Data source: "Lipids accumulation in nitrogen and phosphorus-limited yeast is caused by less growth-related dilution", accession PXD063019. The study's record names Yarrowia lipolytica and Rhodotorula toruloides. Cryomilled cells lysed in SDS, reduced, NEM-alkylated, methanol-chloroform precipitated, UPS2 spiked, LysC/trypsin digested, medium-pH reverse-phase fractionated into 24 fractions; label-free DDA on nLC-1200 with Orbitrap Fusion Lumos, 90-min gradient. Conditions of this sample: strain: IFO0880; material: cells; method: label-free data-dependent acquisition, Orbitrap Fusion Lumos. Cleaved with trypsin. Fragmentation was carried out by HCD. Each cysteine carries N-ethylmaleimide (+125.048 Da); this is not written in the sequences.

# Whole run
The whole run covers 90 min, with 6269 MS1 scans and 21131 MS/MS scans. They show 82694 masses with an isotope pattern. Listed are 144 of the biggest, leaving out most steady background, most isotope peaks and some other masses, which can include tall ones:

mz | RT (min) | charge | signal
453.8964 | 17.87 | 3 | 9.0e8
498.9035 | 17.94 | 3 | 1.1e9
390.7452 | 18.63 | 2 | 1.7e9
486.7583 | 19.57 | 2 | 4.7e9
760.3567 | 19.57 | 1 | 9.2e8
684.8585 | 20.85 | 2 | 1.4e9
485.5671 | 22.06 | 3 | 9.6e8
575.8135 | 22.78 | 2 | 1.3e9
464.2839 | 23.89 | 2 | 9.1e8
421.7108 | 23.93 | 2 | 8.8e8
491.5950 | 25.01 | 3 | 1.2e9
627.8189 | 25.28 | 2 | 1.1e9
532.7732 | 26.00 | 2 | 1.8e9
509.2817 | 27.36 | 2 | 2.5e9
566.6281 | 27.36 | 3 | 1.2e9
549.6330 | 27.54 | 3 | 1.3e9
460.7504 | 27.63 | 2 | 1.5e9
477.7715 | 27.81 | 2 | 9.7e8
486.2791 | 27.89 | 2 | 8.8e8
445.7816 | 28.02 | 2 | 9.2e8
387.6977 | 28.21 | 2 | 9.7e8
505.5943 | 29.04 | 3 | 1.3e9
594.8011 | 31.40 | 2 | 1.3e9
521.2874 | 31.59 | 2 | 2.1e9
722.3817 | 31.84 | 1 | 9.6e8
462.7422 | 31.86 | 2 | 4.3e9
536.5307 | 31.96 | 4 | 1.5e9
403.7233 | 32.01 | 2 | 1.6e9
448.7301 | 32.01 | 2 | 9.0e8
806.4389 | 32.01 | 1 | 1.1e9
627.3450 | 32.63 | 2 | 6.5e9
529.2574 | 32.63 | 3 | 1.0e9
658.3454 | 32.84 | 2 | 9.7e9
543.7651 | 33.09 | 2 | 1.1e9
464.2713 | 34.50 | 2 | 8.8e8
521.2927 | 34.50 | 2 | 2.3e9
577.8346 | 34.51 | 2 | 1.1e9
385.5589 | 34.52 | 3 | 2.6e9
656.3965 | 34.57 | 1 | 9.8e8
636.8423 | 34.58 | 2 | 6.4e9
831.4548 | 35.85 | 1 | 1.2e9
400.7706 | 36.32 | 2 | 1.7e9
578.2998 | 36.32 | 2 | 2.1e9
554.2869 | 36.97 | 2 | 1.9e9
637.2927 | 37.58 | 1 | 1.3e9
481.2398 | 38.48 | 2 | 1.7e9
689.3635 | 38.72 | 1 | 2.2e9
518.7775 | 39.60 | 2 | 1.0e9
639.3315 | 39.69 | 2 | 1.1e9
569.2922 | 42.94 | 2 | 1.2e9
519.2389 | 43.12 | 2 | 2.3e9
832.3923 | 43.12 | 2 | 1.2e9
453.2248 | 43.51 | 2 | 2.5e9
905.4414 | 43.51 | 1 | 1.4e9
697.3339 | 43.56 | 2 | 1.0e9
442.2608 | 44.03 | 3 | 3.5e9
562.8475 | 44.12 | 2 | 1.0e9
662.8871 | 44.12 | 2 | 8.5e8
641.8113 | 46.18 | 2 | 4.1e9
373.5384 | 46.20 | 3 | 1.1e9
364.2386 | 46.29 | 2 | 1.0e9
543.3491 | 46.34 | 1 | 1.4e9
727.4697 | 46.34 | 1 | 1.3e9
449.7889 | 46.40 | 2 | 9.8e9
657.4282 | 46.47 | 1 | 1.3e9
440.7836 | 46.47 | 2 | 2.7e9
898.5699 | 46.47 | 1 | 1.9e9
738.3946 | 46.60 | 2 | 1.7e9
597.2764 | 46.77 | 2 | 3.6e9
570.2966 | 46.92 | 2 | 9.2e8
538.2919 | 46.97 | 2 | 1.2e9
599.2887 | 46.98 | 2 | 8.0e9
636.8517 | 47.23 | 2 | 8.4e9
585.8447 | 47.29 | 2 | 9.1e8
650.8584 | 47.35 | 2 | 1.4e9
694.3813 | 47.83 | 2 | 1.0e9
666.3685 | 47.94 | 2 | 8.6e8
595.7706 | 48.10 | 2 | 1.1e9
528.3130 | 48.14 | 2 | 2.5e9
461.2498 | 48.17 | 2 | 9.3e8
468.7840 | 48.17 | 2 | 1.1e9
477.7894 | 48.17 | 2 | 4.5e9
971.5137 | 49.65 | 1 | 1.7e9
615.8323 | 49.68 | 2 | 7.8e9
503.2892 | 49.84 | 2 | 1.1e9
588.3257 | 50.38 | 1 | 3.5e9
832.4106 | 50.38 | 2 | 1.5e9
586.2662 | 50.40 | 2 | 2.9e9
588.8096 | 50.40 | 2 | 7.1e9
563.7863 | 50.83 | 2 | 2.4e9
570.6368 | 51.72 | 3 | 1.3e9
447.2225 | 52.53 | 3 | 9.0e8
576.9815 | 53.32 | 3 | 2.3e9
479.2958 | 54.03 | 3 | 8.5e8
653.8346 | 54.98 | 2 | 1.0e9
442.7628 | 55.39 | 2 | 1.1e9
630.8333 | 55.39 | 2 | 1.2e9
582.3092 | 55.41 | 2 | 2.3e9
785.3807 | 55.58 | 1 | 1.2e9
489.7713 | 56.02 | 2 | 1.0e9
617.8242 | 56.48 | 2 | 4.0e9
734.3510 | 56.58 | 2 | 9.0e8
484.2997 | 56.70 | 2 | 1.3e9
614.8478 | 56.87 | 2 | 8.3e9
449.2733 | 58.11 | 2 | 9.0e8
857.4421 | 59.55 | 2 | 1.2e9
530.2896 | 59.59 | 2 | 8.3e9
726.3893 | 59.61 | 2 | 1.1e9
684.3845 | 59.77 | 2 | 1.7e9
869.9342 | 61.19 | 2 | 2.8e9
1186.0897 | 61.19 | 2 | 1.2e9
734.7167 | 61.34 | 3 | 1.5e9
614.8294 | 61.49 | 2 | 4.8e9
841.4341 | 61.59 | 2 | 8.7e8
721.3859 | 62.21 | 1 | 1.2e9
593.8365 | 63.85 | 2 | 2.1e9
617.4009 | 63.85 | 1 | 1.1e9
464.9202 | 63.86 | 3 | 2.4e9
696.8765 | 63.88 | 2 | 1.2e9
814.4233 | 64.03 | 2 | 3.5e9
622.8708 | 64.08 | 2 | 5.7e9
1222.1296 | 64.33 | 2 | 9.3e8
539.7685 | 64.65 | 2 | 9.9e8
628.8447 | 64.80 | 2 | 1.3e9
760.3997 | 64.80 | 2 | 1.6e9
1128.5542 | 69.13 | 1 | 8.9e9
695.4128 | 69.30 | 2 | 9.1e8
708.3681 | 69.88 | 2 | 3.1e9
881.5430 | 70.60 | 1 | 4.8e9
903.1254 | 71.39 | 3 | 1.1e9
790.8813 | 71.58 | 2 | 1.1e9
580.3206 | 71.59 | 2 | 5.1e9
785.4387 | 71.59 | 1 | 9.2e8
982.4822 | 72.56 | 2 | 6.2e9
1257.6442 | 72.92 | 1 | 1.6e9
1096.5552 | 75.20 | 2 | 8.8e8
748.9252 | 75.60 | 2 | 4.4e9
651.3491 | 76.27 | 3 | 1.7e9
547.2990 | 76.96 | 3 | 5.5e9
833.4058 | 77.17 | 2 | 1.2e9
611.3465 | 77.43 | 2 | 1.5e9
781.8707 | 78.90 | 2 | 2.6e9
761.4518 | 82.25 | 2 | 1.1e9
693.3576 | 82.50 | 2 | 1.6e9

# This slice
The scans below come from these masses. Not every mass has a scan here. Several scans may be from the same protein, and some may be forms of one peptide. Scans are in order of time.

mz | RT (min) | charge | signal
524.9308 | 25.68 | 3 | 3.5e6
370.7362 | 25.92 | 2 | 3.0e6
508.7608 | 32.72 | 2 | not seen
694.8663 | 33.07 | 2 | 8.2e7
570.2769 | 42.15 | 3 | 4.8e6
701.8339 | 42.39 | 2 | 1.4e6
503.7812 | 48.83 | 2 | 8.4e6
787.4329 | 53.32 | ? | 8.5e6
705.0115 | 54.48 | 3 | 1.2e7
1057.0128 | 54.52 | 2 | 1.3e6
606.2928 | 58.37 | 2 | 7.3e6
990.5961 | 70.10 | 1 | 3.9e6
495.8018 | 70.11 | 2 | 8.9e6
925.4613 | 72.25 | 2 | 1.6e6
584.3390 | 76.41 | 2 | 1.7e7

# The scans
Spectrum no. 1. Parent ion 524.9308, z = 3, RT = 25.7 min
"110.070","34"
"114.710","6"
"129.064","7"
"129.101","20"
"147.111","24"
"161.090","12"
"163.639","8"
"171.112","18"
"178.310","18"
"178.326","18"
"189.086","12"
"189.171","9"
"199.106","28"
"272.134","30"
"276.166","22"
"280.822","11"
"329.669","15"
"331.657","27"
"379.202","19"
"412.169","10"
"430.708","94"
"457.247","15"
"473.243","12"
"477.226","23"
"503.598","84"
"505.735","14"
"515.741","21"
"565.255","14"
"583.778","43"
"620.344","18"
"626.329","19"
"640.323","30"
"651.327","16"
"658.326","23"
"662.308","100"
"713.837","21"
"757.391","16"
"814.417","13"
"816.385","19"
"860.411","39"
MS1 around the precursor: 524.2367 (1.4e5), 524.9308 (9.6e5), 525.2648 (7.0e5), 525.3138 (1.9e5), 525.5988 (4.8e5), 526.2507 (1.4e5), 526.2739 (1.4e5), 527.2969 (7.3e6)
Fragment annotation: 147.111 (y1 +K) | 620.344 (y6) | 757.391 (y7 +H) | 379.202 (y7++) | 651.327 (y13++) | 272.134 (b2 +RD) | 816.385 (b8) | 477.226 (b9++ +H) | 505.735 (b10++ +G) | 640.323 (b13++ +LGV) | 713.837 (b14++ +M(ox)) | 129.101 (y1-H2O) | 503.598 (prec-CH4SO+++) | 110.070 (H immonium)
Candidates:
  RDGSISAEHGLGVM(ox)K | 0.90
Protein: a variant or close relative of FAD-binding PCMH-type domain-containing protein (AAT19DRAFT_16643, A0A2T0A3Y0)

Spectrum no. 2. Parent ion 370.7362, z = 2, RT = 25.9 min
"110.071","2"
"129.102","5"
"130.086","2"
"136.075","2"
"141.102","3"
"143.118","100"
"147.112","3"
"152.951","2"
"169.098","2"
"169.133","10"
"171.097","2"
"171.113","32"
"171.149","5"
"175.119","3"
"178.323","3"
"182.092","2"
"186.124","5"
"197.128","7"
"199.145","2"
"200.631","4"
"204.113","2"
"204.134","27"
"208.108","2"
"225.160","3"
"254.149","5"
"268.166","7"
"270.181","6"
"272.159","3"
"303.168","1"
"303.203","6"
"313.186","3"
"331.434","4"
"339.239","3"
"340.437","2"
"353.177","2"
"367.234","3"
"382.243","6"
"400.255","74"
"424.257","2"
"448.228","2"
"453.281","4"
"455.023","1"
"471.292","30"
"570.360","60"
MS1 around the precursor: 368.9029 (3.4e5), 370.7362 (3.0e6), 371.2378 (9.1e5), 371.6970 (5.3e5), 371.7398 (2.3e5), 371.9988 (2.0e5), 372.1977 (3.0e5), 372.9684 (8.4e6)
Fragment annotation: 147.112 (y1 +K) | 204.134 (y2 +G) | 303.203 (y3 +V) | 400.255 (y4 +P) | 200.631 (y4++) | 471.292 (y5 +A) | 570.360 (y6 +V) | 171.113 (b2 +AV) | 270.181 (b3 +V) | 129.102 (y1-H2O) | 130.086 (y1-NH3) | 186.124 (y2-H2O) | 382.243 (y4-H2O) | 143.118 (a2) | 141.102 (int AP-CO) | 169.098 (int AP) | 169.133 (int PV-CO) | 171.149 (int VV-CO) | 197.128 (int PV) | 199.145 (int VV) | 254.149 (int PVG) | 268.166 (int VAP) | 367.234 (int VVAP)
Candidates:
  AVVAPVGK | 0.95
Protein: BY PROTMAP: gi|472585584|gb|EMS23135.1| G2/mitotic-specific cyclin 3/4 [Rhodosporidium toruloides NP11] gi|647400732|emb|CDR46453.1| RHTO0S12e04610g1_1 [Rhodosporidium toruloides] (FGENESH: predicted gene_14.74, A0A0K3CNT9)

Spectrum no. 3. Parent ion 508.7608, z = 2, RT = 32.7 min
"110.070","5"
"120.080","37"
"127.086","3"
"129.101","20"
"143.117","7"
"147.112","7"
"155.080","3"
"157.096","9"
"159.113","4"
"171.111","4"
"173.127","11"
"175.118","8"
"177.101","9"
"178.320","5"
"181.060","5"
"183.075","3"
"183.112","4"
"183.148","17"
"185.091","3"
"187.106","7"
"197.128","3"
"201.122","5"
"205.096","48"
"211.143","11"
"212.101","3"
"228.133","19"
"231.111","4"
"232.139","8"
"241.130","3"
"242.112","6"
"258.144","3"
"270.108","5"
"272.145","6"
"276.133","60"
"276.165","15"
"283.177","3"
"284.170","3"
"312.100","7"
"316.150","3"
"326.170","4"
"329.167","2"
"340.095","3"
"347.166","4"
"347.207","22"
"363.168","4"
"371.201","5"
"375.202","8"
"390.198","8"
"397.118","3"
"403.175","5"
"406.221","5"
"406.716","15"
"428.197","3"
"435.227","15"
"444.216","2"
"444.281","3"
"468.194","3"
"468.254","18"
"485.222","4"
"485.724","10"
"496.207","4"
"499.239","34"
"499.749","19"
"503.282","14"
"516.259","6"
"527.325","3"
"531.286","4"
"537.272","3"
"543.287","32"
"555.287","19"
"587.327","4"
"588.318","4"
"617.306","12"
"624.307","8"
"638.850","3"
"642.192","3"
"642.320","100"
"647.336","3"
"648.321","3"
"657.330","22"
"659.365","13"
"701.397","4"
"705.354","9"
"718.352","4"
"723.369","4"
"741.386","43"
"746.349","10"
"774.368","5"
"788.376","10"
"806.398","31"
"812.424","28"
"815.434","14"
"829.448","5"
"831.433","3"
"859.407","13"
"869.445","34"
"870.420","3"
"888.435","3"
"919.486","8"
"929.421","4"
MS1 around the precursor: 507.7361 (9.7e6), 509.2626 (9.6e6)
Fragment annotation: 147.112 (y1 +K) | 284.170 (y2 +H) | 371.201 (y3 +S) | 468.254 (y4 +P) | 555.287 (y5 +S) | 642.320 (y6 +S) | 741.386 (y7 +V) | 812.424 (y8 +A) | 406.716 (y8++) | 869.445 (y9 +G) | 435.227 (y9++) | 205.096 (b2 +FG) | 276.133 (b3 +A) | 375.202 (b4 +V) | 129.101 (y1-H2O) | 537.272 (y5-H2O) | 624.307 (y6-H2O) | 723.369 (y7-H2O) | 177.101 (a2) | 347.207 (a4) | 499.749 (prec-H2O++) | 143.117 (int AV-CO) | 157.096 (int SP-CO) | 159.113 (int VS-CO) | 171.111 (int AV) | 185.091 (int SP) | 187.106 (int VS) | 228.133 (int GAV) | 258.144 (int AVS) | 110.070 (H immonium) | 120.080 (F immonium)
Candidates:
  FGAVSSPSHK | 0.99
Protein: BY PROTMAP: gi|472586130|gb|EMS23658.1| homoisocitrate dehydrogenase [Rhodosporidium toruloides NP11] gi|647397786|emb|CDR41047.1| RHTO0S05e11166g1_1 [Rhodosporidium toruloides] (FGENESH: predicted gene_12.323, A0A0K3CNQ1)

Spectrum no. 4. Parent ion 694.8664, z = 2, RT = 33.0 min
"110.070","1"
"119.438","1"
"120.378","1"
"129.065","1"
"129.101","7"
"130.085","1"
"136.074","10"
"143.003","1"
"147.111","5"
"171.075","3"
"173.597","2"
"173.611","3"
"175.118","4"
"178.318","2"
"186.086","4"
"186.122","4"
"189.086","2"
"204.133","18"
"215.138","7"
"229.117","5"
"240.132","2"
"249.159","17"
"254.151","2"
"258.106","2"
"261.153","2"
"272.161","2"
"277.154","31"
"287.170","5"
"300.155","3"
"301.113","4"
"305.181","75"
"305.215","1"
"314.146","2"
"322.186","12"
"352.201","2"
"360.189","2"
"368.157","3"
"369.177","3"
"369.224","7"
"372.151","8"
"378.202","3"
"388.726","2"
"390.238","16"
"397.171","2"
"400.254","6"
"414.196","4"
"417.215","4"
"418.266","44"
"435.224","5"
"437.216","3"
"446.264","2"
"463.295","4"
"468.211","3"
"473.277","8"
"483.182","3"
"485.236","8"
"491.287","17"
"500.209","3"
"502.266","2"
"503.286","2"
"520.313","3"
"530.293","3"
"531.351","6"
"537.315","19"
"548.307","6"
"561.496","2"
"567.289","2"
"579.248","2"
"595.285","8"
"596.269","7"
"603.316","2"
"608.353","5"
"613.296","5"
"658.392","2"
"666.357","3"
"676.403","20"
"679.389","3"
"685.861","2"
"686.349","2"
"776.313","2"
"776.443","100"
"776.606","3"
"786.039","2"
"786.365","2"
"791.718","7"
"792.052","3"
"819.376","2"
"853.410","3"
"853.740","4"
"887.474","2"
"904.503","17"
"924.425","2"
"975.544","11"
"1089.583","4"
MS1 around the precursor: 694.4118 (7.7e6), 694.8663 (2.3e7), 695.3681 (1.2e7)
Fragment annotation: 175.118 (y1 +R) | 369.224 (y3 +PP) | 537.315 (y5 +PA) | 608.353 (y6 +A) | 679.389 (y7 +A) | 776.443 (y8 +P) | 388.726 (y8++) | 904.503 (y9 +Q) | 975.544 (y10 +A) | 1089.583 (y11 +N) | 229.117 (b2 +ID) | 300.155 (b3 +A) | 414.196 (b4 +N) | 485.236 (b5 +A) | 613.296 (b6 +Q) | 352.201 (y3-NH3) | 887.474 (y9-NH3) | 397.171 (b4-NH3) | 468.211 (b5-NH3) | 595.285 (b6-H2O) | 596.269 (b6-NH3) | 272.161 (a3) | 685.861 (prec-H2O++) | 686.349 (prec-NH3++) | 240.132 (int PAA) | 301.113 (int DAN) | 314.146 (int NAQ) | 372.151 (int DANA)
Candidates:
  IDANAQPAAPAPPR | 0.99
Protein: BY PROTMAP: gi|472585584|gb|EMS23135.1| G2/mitotic-specific cyclin 3/4 [Rhodosporidium toruloides NP11] gi|647400732|emb|CDR46453.1| RHTO0S12e04610g1_1 [Rhodosporidium toruloides] (FGENESH: predicted gene_14.74, A0A0K3CNT9)

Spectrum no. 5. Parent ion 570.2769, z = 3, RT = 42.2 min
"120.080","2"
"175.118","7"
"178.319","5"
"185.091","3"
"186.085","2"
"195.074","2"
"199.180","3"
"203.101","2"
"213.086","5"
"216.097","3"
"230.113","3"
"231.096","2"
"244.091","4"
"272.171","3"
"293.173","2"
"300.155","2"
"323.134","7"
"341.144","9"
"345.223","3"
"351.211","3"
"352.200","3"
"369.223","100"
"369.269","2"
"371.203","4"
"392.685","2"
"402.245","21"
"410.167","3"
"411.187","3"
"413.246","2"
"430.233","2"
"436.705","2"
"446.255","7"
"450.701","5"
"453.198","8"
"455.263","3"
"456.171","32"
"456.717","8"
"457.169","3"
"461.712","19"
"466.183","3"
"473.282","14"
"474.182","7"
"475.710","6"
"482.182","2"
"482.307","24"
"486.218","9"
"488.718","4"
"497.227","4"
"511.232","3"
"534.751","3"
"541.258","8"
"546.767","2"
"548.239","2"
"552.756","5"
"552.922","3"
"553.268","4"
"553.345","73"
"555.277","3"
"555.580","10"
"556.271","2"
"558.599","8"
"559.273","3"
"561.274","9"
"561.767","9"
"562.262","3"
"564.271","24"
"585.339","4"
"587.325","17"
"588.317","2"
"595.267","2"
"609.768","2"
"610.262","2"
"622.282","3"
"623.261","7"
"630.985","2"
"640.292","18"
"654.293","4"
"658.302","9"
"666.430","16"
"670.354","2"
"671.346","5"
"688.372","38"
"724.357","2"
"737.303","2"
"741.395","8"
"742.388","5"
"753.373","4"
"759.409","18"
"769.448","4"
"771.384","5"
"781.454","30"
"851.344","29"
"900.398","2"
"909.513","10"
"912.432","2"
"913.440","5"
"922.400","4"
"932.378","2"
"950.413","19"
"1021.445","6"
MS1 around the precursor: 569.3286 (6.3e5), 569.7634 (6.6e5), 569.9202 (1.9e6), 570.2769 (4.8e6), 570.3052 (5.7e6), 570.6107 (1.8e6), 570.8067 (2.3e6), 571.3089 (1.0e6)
Fragment annotation: 175.118 (y1 +R) | 345.223 (y3 +GL) | 402.245 (y4 +G) | 473.282 (y5 +A) | 587.325 (y6 +N) | 688.372 (y7 +T) | 759.409 (y8 +A) | 623.261 (b5) | 737.303 (b7 +GG) | 851.344 (b8 +N) | 950.413 (b9 +V) | 475.710 (b9++) | 1021.445 (b10 +A) | 511.232 (b10++) | 654.293 (b13++ +TNA) | 671.346 (y7-NH3) | 741.395 (y8-H2O) | 742.388 (y8-NH3) | 371.203 (y8-H2O++) | 609.768 (b12-H2O++) | 610.262 (b12-NH3++) | 595.267 (a5) | 564.271 (prec-H2O+++)
Candidates:
  GSCHIGGNVATNAGGLR | 0.99
Protein: FAD-binding PCMH-type domain-containing protein (AAT19DRAFT_16643, A0A2T0A3Y0)
Likely also present: ETQDIALPPR (2+), giving 231.096 (b2) | 272.171 (y2) | 369.223 (y3) | 474.182 (b4) | 482.307 (y4) | 553.345 (y5) | 658.302 (b6) | 666.430 (y6) | 771.384 (b7) | 781.454 (y7) | 909.513 (y8)

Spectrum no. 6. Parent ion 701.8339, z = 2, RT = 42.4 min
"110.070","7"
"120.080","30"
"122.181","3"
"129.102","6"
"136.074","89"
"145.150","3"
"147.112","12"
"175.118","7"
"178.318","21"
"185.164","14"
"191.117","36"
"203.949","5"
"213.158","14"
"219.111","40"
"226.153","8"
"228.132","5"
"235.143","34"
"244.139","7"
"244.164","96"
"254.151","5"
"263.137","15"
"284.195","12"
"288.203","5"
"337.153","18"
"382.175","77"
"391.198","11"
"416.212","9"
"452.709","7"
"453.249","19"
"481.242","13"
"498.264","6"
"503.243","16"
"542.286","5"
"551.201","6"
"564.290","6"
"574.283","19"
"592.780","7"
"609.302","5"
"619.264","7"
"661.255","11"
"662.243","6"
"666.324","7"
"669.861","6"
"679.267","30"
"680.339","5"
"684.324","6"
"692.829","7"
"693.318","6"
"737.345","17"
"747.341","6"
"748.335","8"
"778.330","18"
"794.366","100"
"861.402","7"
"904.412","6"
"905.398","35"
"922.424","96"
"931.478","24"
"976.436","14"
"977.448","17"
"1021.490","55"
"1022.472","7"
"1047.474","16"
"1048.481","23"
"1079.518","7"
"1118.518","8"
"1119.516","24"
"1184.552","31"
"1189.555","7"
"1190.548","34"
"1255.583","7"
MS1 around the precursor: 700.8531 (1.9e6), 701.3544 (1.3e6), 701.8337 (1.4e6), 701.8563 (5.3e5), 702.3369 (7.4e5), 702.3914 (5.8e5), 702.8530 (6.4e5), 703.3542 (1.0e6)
Fragment annotation: 147.112 (y1 +K) | 244.164 (y2 +P) | 416.212 (y4 +GD) | 503.243 (y5 +S) | 574.283 (y6 +A) | 737.345 (y7 +Y) | 794.366 (y8 +G) | 922.424 (y9 +Q) | 1021.490 (y10 +V) | 1184.552 (y11 +Y) | 592.780 (y11++) | 1255.583 (y12 +A) | 219.111 (b2 +FA) | 382.175 (b3 +Y) | 481.242 (b4 +V) | 609.302 (b5 +Q) | 666.324 (b6 +G) | 129.102 (y1-H2O) | 226.153 (y2-H2O) | 904.412 (y9-H2O) | 905.398 (y9-NH3) | 452.709 (y9-H2O++) | 191.117 (a2) | 453.249 (a4) | 692.829 (prec-H2O++) | 693.318 (prec-NH3++) | 228.132 (int VQ) | 235.143 (int YV-CO) | 263.137 (int YV) | 391.198 (int YVQ) | 120.080 (F immonium) | 136.074 (Y immonium)
Candidates:
  FAYVQGYASGDPK | 0.99
Protein: Glutathione S-transferase 3, mitochondrial (FGENESH: predicted gene_7.412, A0A0K3CLT2)

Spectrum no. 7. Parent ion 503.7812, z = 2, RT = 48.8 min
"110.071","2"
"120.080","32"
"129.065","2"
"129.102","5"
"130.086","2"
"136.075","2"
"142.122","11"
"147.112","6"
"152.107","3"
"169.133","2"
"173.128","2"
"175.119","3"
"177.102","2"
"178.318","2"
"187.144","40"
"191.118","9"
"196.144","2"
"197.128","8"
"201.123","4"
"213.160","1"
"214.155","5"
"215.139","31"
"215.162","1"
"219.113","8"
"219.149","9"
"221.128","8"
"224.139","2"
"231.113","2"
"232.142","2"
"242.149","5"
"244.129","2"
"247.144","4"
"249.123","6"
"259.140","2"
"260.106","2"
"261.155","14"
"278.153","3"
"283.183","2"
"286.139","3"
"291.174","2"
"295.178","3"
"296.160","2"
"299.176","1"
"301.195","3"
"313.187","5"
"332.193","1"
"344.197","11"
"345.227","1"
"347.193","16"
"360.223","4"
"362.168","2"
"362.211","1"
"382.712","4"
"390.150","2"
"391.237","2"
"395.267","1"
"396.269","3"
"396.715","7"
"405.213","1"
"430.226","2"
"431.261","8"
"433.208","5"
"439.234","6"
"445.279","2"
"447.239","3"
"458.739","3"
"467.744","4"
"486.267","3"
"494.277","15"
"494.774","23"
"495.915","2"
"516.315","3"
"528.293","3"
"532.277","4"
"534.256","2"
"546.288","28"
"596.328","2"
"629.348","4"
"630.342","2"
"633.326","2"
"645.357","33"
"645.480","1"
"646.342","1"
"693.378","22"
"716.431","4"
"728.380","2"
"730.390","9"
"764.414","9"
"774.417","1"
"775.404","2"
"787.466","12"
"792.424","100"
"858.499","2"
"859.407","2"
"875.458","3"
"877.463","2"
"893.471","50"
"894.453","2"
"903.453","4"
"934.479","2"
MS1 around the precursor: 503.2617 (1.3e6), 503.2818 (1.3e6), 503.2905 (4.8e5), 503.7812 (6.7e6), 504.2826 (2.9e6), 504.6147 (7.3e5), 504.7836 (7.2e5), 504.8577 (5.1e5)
Fragment annotation: 147.112 (y1 +K) | 261.155 (y2 +N) | 360.223 (y3 +V) | 431.261 (y4 +A) | 546.288 (y5 +D) | 645.357 (y6 +V) | 792.424 (y7 +F) | 396.715 (y7++) | 893.471 (y8 +T) | 447.239 (y8++) | 215.139 (b2 +IT) | 362.211 (b3 +F) | 129.102 (y1-H2O) | 130.086 (y1-NH3) | 244.129 (y2-NH3) | 774.417 (y7-H2O) | 775.404 (y7-NH3) | 875.458 (y8-H2O) | 197.128 (b2-H2O) | 344.197 (b3-H2O) | 187.144 (a2) | 494.774 (prec-H2O++) | 219.149 (int FV-CO) | 221.128 (int TF-CO) | 231.113 (int TF-H2O) | 247.144 (int FV) | 249.123 (int TF) | 286.139 (int VDA) | 362.168 (int FVD) | 433.208 (int FVDA) | 120.080 (F immonium)
Candidates:
  ITFVDAVNK | 0.99
Protein: Glycosyltransferase family 25 protein (AAT19DRAFT_12749, A0A2T0ACK0)

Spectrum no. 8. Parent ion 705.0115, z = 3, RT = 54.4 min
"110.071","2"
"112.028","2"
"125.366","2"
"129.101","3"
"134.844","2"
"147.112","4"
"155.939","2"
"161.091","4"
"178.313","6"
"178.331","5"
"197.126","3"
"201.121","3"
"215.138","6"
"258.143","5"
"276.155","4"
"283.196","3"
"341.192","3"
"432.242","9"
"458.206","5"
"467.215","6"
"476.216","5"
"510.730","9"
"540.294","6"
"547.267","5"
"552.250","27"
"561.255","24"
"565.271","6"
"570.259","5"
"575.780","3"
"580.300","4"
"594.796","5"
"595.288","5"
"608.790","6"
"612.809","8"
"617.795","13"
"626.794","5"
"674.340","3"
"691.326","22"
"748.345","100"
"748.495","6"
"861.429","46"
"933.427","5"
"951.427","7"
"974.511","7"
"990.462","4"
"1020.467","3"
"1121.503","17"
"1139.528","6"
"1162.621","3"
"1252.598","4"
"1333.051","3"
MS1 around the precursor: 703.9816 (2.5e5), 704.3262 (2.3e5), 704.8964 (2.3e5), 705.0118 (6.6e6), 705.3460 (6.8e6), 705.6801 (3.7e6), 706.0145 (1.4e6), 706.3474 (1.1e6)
Fragment annotation: 147.112 (y1 +K) | 276.155 (y2 +E) | 432.242 (y4 +GV) | 547.267 (y5 +D) | 691.326 (y7 +GS) | 748.345 (y8 +G) | 861.429 (y9 +L) | 974.511 (y10 +L) | 565.271 (b6) | 951.427 (b10) | 476.216 (b10++) | 1139.528 (b12 +ST) | 570.259 (b12++) | 1252.598 (b13 +L) | 626.794 (b13++) | 129.101 (y1-H2O) | 933.427 (b10-H2O) | 467.215 (b10-H2O++) | 1020.467 (b11-H2O) | 510.730 (b11-H2O++) | 1121.503 (b12-H2O) | 561.255 (b12-H2O++) | 617.795 (b13-H2O++) | 674.340 (b14-H2O++) | 161.091 (a2) | 258.143 (a3) | 197.126 (int TL-H2O) | 215.138 (int TL) | 110.071 (H immonium)
Candidates:
  TSPAHAPASMSTLLGGSDGVEK | 0.90
Protein: BY PROTMAP: gi|472588188|gb|EMS25660.1| nucleoporin [Rhodosporidium toruloides NP11] gi|647395974|emb|CDR37945.1| RHTO0S03e01200g1_1 [Rhodosporidium toruloides] (FGENESH: predicted gene_8.77, A0A0K3CMG7)

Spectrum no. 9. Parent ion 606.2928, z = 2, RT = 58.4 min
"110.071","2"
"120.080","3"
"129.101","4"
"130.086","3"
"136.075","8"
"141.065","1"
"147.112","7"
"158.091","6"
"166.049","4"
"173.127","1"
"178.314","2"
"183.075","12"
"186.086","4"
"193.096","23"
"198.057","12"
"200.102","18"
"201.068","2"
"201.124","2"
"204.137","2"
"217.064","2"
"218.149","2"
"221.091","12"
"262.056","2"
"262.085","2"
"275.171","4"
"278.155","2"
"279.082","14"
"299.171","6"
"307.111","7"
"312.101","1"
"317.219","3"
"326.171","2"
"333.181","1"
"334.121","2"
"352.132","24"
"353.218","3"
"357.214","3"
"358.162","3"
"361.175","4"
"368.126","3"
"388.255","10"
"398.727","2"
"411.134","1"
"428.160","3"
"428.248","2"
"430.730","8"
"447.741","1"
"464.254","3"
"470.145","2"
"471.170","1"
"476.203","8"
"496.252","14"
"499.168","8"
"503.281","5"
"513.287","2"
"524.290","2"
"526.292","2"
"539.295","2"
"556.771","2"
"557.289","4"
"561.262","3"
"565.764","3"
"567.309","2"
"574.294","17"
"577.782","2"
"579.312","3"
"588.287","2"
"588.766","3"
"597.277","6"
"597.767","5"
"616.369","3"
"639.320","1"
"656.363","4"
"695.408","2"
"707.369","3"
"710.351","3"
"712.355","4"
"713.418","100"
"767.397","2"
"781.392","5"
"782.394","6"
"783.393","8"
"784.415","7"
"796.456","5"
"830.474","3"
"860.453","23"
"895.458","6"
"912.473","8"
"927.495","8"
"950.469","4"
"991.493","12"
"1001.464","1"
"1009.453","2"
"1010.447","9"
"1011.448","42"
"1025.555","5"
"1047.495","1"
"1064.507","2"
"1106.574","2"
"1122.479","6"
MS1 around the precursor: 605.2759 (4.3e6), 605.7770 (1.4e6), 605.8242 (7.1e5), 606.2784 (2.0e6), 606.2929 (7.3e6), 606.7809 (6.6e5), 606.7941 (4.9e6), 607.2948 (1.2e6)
Fragment annotation: 147.112 (y1 +K) | 218.149 (y2 +A) | 275.171 (y3 +G) | 388.255 (y4 +L) | 503.281 (y5 +D) | 616.369 (y6 +L) | 713.418 (y7 +P) | 357.214 (y7++) | 860.453 (y8 +M(ox)) | 430.730 (y8++) | 991.493 (y9 +M) | 496.252 (y9++) | 577.782 (y10++ +Y) | 221.091 (b2 +GY) | 352.132 (b3 +M) | 499.168 (b4 +M(ox)) | 129.101 (y1-H2O) | 130.086 (y1-NH3) | 201.124 (y2-NH3) | 695.408 (y7-H2O) | 796.456 (y8-CH4SO) | 927.495 (y9-CH4SO) | 464.254 (y9-CH4SO++) | 334.121 (b3-H2O) | 193.096 (a2) | 471.170 (a4) | 574.294 (prec-CH4SO++) | 279.082 (int MM(ox)) | 326.171 (int PLD) | 567.309 (int PLDLGA) | 136.075 (Y immonium)
Candidates:
  GYMM(ox)PLDLGAK | 0.99
Protein: FAD-binding PCMH-type domain-containing protein (AAT19DRAFT_16643, A0A2T0A3Y0)
Likely also present: AQCAADFVMK (2+), giving 200.102 (b2) | 278.155 (y2) | 428.160 (b3) | 524.290 (y4) | 639.320 (y5) | 710.351 (y6) | 781.392 (y7) | 1009.453 (y8)

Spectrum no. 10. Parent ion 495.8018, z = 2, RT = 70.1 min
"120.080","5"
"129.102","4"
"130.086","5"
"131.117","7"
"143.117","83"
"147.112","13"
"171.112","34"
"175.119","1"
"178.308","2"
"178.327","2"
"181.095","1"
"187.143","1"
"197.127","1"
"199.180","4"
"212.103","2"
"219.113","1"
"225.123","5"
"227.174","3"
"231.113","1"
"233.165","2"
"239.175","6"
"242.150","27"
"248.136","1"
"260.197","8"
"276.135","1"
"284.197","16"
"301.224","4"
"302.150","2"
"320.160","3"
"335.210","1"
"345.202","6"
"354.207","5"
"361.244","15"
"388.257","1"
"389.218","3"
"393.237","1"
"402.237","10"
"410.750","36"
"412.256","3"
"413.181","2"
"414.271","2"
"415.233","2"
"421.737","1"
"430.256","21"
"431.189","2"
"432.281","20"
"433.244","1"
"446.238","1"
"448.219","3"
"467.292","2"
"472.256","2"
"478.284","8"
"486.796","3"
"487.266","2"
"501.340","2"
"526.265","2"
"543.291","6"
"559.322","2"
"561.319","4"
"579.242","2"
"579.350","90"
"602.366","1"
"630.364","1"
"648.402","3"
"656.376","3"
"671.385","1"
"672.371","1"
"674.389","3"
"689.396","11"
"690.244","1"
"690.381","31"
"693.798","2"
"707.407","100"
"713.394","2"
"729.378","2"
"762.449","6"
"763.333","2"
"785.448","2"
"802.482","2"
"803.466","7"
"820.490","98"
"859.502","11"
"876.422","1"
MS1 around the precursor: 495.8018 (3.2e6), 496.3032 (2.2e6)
Fragment annotation: 147.112 (y1 +K) | 260.197 (y2 +I) | 361.244 (y3 +T) | 432.281 (y4 +A) | 579.350 (y5 +F) | 707.407 (y6 +Q) | 354.207 (y6++) | 820.490 (y7 +L) | 410.750 (y7++) | 467.292 (y8++ +L) | 171.112 (b2 +GL) | 284.197 (b3 +L) | 412.256 (b4 +Q) | 559.322 (b5 +F) | 630.364 (b6 +A) | 129.102 (y1-H2O) | 130.086 (y1-NH3) | 414.271 (y4-H2O) | 689.396 (y6-H2O) | 690.381 (y6-NH3) | 345.202 (y6-H2O++) | 802.482 (y7-H2O) | 803.466 (y7-NH3) | 402.237 (y7-NH3++) | 713.394 (b7-H2O) | 143.117 (a2) | 602.366 (a6) | 486.796 (prec-H2O++) | 199.180 (int LL-CO) | 219.113 (int FA) | 227.174 (int LL) | 242.150 (int LQ) | 276.135 (int QF) | 302.150 (int FAT-H2O) | 320.160 (int FAT) | 389.218 (int LQF) | 433.244 (int FATI) | 448.219 (int QFAT) | 120.080 (F immonium)
Candidates:
  GLLQFATIK | 0.99
Protein: Glutathione S-transferase 3, mitochondrial (FGENESH: predicted gene_7.412, A0A0K3CLT2)

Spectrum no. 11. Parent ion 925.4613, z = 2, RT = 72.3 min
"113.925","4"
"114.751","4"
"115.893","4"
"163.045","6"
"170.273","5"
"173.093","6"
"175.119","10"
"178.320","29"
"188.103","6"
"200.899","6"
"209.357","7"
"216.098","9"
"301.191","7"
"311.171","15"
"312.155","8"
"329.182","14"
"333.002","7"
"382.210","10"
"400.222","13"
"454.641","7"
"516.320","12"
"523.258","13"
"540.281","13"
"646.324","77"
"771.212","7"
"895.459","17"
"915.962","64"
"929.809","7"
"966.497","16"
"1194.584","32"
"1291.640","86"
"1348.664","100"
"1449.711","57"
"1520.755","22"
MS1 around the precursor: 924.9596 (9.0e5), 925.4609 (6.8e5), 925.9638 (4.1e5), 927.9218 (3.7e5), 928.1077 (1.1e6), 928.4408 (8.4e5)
Fragment annotation: 175.119 (y1 +R) | 516.320 (y4 +DIL) | 895.459 (y7 +TYD) | 966.497 (y8 +A) | 1194.584 (y10 +PM) | 1291.640 (y11 +P) | 646.324 (y11++) | 1348.664 (y12 +G) | 1449.711 (y13 +T) | 1520.755 (y14 +A) | 216.098 (b2 +QS) | 329.182 (b3 +L) | 400.222 (b4 +A) | 311.171 (b3-H2O) | 312.155 (b3-NH3) | 382.210 (b4-H2O) | 540.281 (b6-H2O) | 188.103 (a2) | 301.191 (a3) | 915.962 (prec-H2O++) | 173.093 (int AT)
Candidates:
  QSLATGPPMATYDDILR isolated at M+1 | 0.99
Protein: Proteophosphoglycan ppg4 (FGENESH: predicted gene_3.516, A0A0K3C8X5)

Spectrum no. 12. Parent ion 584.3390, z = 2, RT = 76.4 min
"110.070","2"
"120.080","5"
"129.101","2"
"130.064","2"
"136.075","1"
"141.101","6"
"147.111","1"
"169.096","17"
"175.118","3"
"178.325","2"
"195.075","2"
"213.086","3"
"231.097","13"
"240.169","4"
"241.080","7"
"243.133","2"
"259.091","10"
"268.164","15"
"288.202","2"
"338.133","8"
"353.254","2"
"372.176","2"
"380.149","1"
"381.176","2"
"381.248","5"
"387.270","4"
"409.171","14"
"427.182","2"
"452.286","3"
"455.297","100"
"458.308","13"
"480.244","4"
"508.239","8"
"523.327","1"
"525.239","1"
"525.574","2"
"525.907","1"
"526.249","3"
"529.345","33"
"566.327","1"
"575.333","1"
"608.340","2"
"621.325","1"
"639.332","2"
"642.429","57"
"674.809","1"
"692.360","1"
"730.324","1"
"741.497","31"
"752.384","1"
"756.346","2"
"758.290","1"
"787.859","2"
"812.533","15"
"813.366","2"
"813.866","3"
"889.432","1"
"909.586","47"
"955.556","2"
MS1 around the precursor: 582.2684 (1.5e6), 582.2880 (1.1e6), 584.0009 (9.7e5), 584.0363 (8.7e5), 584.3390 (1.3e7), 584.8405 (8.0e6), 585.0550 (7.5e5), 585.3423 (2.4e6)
Fragment annotation: 175.118 (y1 +R) | 288.202 (y2 +L) | 387.270 (y3 +V) | 458.308 (y4 +A) | 529.345 (y5 +A) | 642.429 (y6 +L) | 741.497 (y7 +V) | 812.533 (y8 +A) | 909.586 (y9 +P) | 455.297 (y9++) | 259.091 (b2 +EE) | 427.182 (b4 +PA) | 526.249 (b5 +V) | 639.332 (b6 +L) | 241.080 (b2-H2O) | 338.133 (b3-H2O) | 409.171 (b4-H2O) | 508.239 (b5-H2O) | 621.325 (b6-H2O) | 692.360 (b7-H2O) | 231.097 (a2) | 575.333 (prec-H2O++) | 141.101 (int PA-CO) | 169.096 (int PA) | 268.164 (int PAV) | 381.248 (int PAVL) | 452.286 (int PAVLA)
Candidates:
  EEPAVLAAVLR | 0.99
Protein: BY PROTMAP: gi|472588188|gb|EMS25660.1| nucleoporin [Rhodosporidium toruloides NP11] gi|647395974|emb|CDR37945.1| RHTO0S03e01200g1_1 [Rhodosporidium toruloides] (FGENESH: predicted gene_8.77, A0A0K3CMG7)

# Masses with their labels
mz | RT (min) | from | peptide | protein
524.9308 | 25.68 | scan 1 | RDGSISAEHGLGVM(ox)K | a variant or close relative of FAD-binding PCMH-type domain-containing protein (A0A2T0A3Y0)
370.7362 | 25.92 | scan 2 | AVVAPVGK | BY PROTMAP: gi|472585584|gb|EMS23135.1| G2/mitotic-specific cyclin 3/4 [Rhodosporidium toruloides NP11] gi|647400732|emb|CDR46453.1| RHTO0S12e04610g1_1 [Rhodosporidium toruloides] (A0A0K3CNT9)
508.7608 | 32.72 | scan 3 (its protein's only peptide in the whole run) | FGAVSSPSHK | BY PROTMAP: gi|472586130|gb|EMS23658.1| homoisocitrate dehydrogenase [Rhodosporidium toruloides NP11] gi|647397786|emb|CDR41047.1| RHTO0S05e11166g1_1 [Rhodosporidium toruloides] (A0A0K3CNQ1) (rests on one peptide)
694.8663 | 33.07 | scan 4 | IDANAQPAAPAPPR | BY PROTMAP: gi|472585584|gb|EMS23135.1| G2/mitotic-specific cyclin 3/4 [Rhodosporidium toruloides NP11] gi|647400732|emb|CDR46453.1| RHTO0S12e04610g1_1 [Rhodosporidium toruloides] (A0A0K3CNT9)
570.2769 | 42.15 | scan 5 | GSCHIGGNVATNAGGLR | FAD-binding PCMH-type domain-containing protein (A0A2T0A3Y0)
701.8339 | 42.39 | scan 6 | FAYVQGYASGDPK | Glutathione S-transferase 3, mitochondrial (A0A0K3CLT2)
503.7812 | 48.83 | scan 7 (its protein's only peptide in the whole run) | ITFVDAVNK | Glycosyltransferase family 25 protein (A0A2T0ACK0) (rests on one peptide)
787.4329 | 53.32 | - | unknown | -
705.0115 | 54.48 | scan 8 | TSPAHAPASMSTLLGGSDGVEK | BY PROTMAP: gi|472588188|gb|EMS25660.1| nucleoporin [Rhodosporidium toruloides NP11] gi|647395974|emb|CDR37945.1| RHTO0S03e01200g1_1 [Rhodosporidium toruloides] (A0A0K3CMG7)
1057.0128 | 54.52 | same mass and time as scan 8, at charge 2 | TSPAHAPASMSTLLGGSDGVEK | BY PROTMAP: gi|472588188|gb|EMS25660.1| nucleoporin [Rhodosporidium toruloides NP11] gi|647395974|emb|CDR37945.1| RHTO0S03e01200g1_1 [Rhodosporidium toruloides] (A0A0K3CMG7)
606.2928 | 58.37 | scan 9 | GYMM(ox)PLDLGAK | FAD-binding PCMH-type domain-containing protein (A0A2T0A3Y0)
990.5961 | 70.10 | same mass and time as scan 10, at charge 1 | GLLQFATIK | Glutathione S-transferase 3, mitochondrial (A0A0K3CLT2)
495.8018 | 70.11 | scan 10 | GLLQFATIK | Glutathione S-transferase 3, mitochondrial (A0A0K3CLT2)
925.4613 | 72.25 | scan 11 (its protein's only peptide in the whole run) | QSLATGPPMATYDDILR isolated at M+1 | Proteophosphoglycan ppg4 (A0A0K3C8X5) (rests on one peptide)
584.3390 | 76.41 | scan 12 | EEPAVLAAVLR | BY PROTMAP: gi|472588188|gb|EMS25660.1| nucleoporin [Rhodosporidium toruloides NP11] gi|647395974|emb|CDR37945.1| RHTO0S03e01200g1_1 [Rhodosporidium toruloides] (A0A0K3CMG7)

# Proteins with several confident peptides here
- Scans 1, 5 and 9: 3 peptides of FAD-binding PCMH-type domain-containing protein (AAT19DRAFT_16643, A0A2T0A3Y0) or of its close relatives.
- Scans 2 and 4: 2 peptides of BY PROTMAP: gi|472585584|gb|EMS23135.1| G2/mitotic-specific cyclin 3/4 [Rhodosporidium toruloides NP11] gi|647400732|emb|CDR46453.1| RHTO0S12e04610g1_1 [Rhodosporidium toruloides] (FGENESH: predicted gene_14.74, A0A0K3CNT9). These scans cover residues 49-56 and 137-150 of its 606 residues.
- Scans 6 and 10: 2 peptides of Glutathione S-transferase 3, mitochondrial (FGENESH: predicted gene_7.412, A0A0K3CLT2). These scans cover residues 25-33 and 108-120 of its 151 residues.
- Scans 8 and 12: 2 peptides of BY PROTMAP: gi|472588188|gb|EMS25660.1| nucleoporin [Rhodosporidium toruloides NP11] gi|647395974|emb|CDR37945.1| RHTO0S03e01200g1_1 [Rhodosporidium toruloides] (FGENESH: predicted gene_8.77, A0A0K3CMG7). These scans cover residues 1059-1080 and 1193-1203 of its 2003 residues.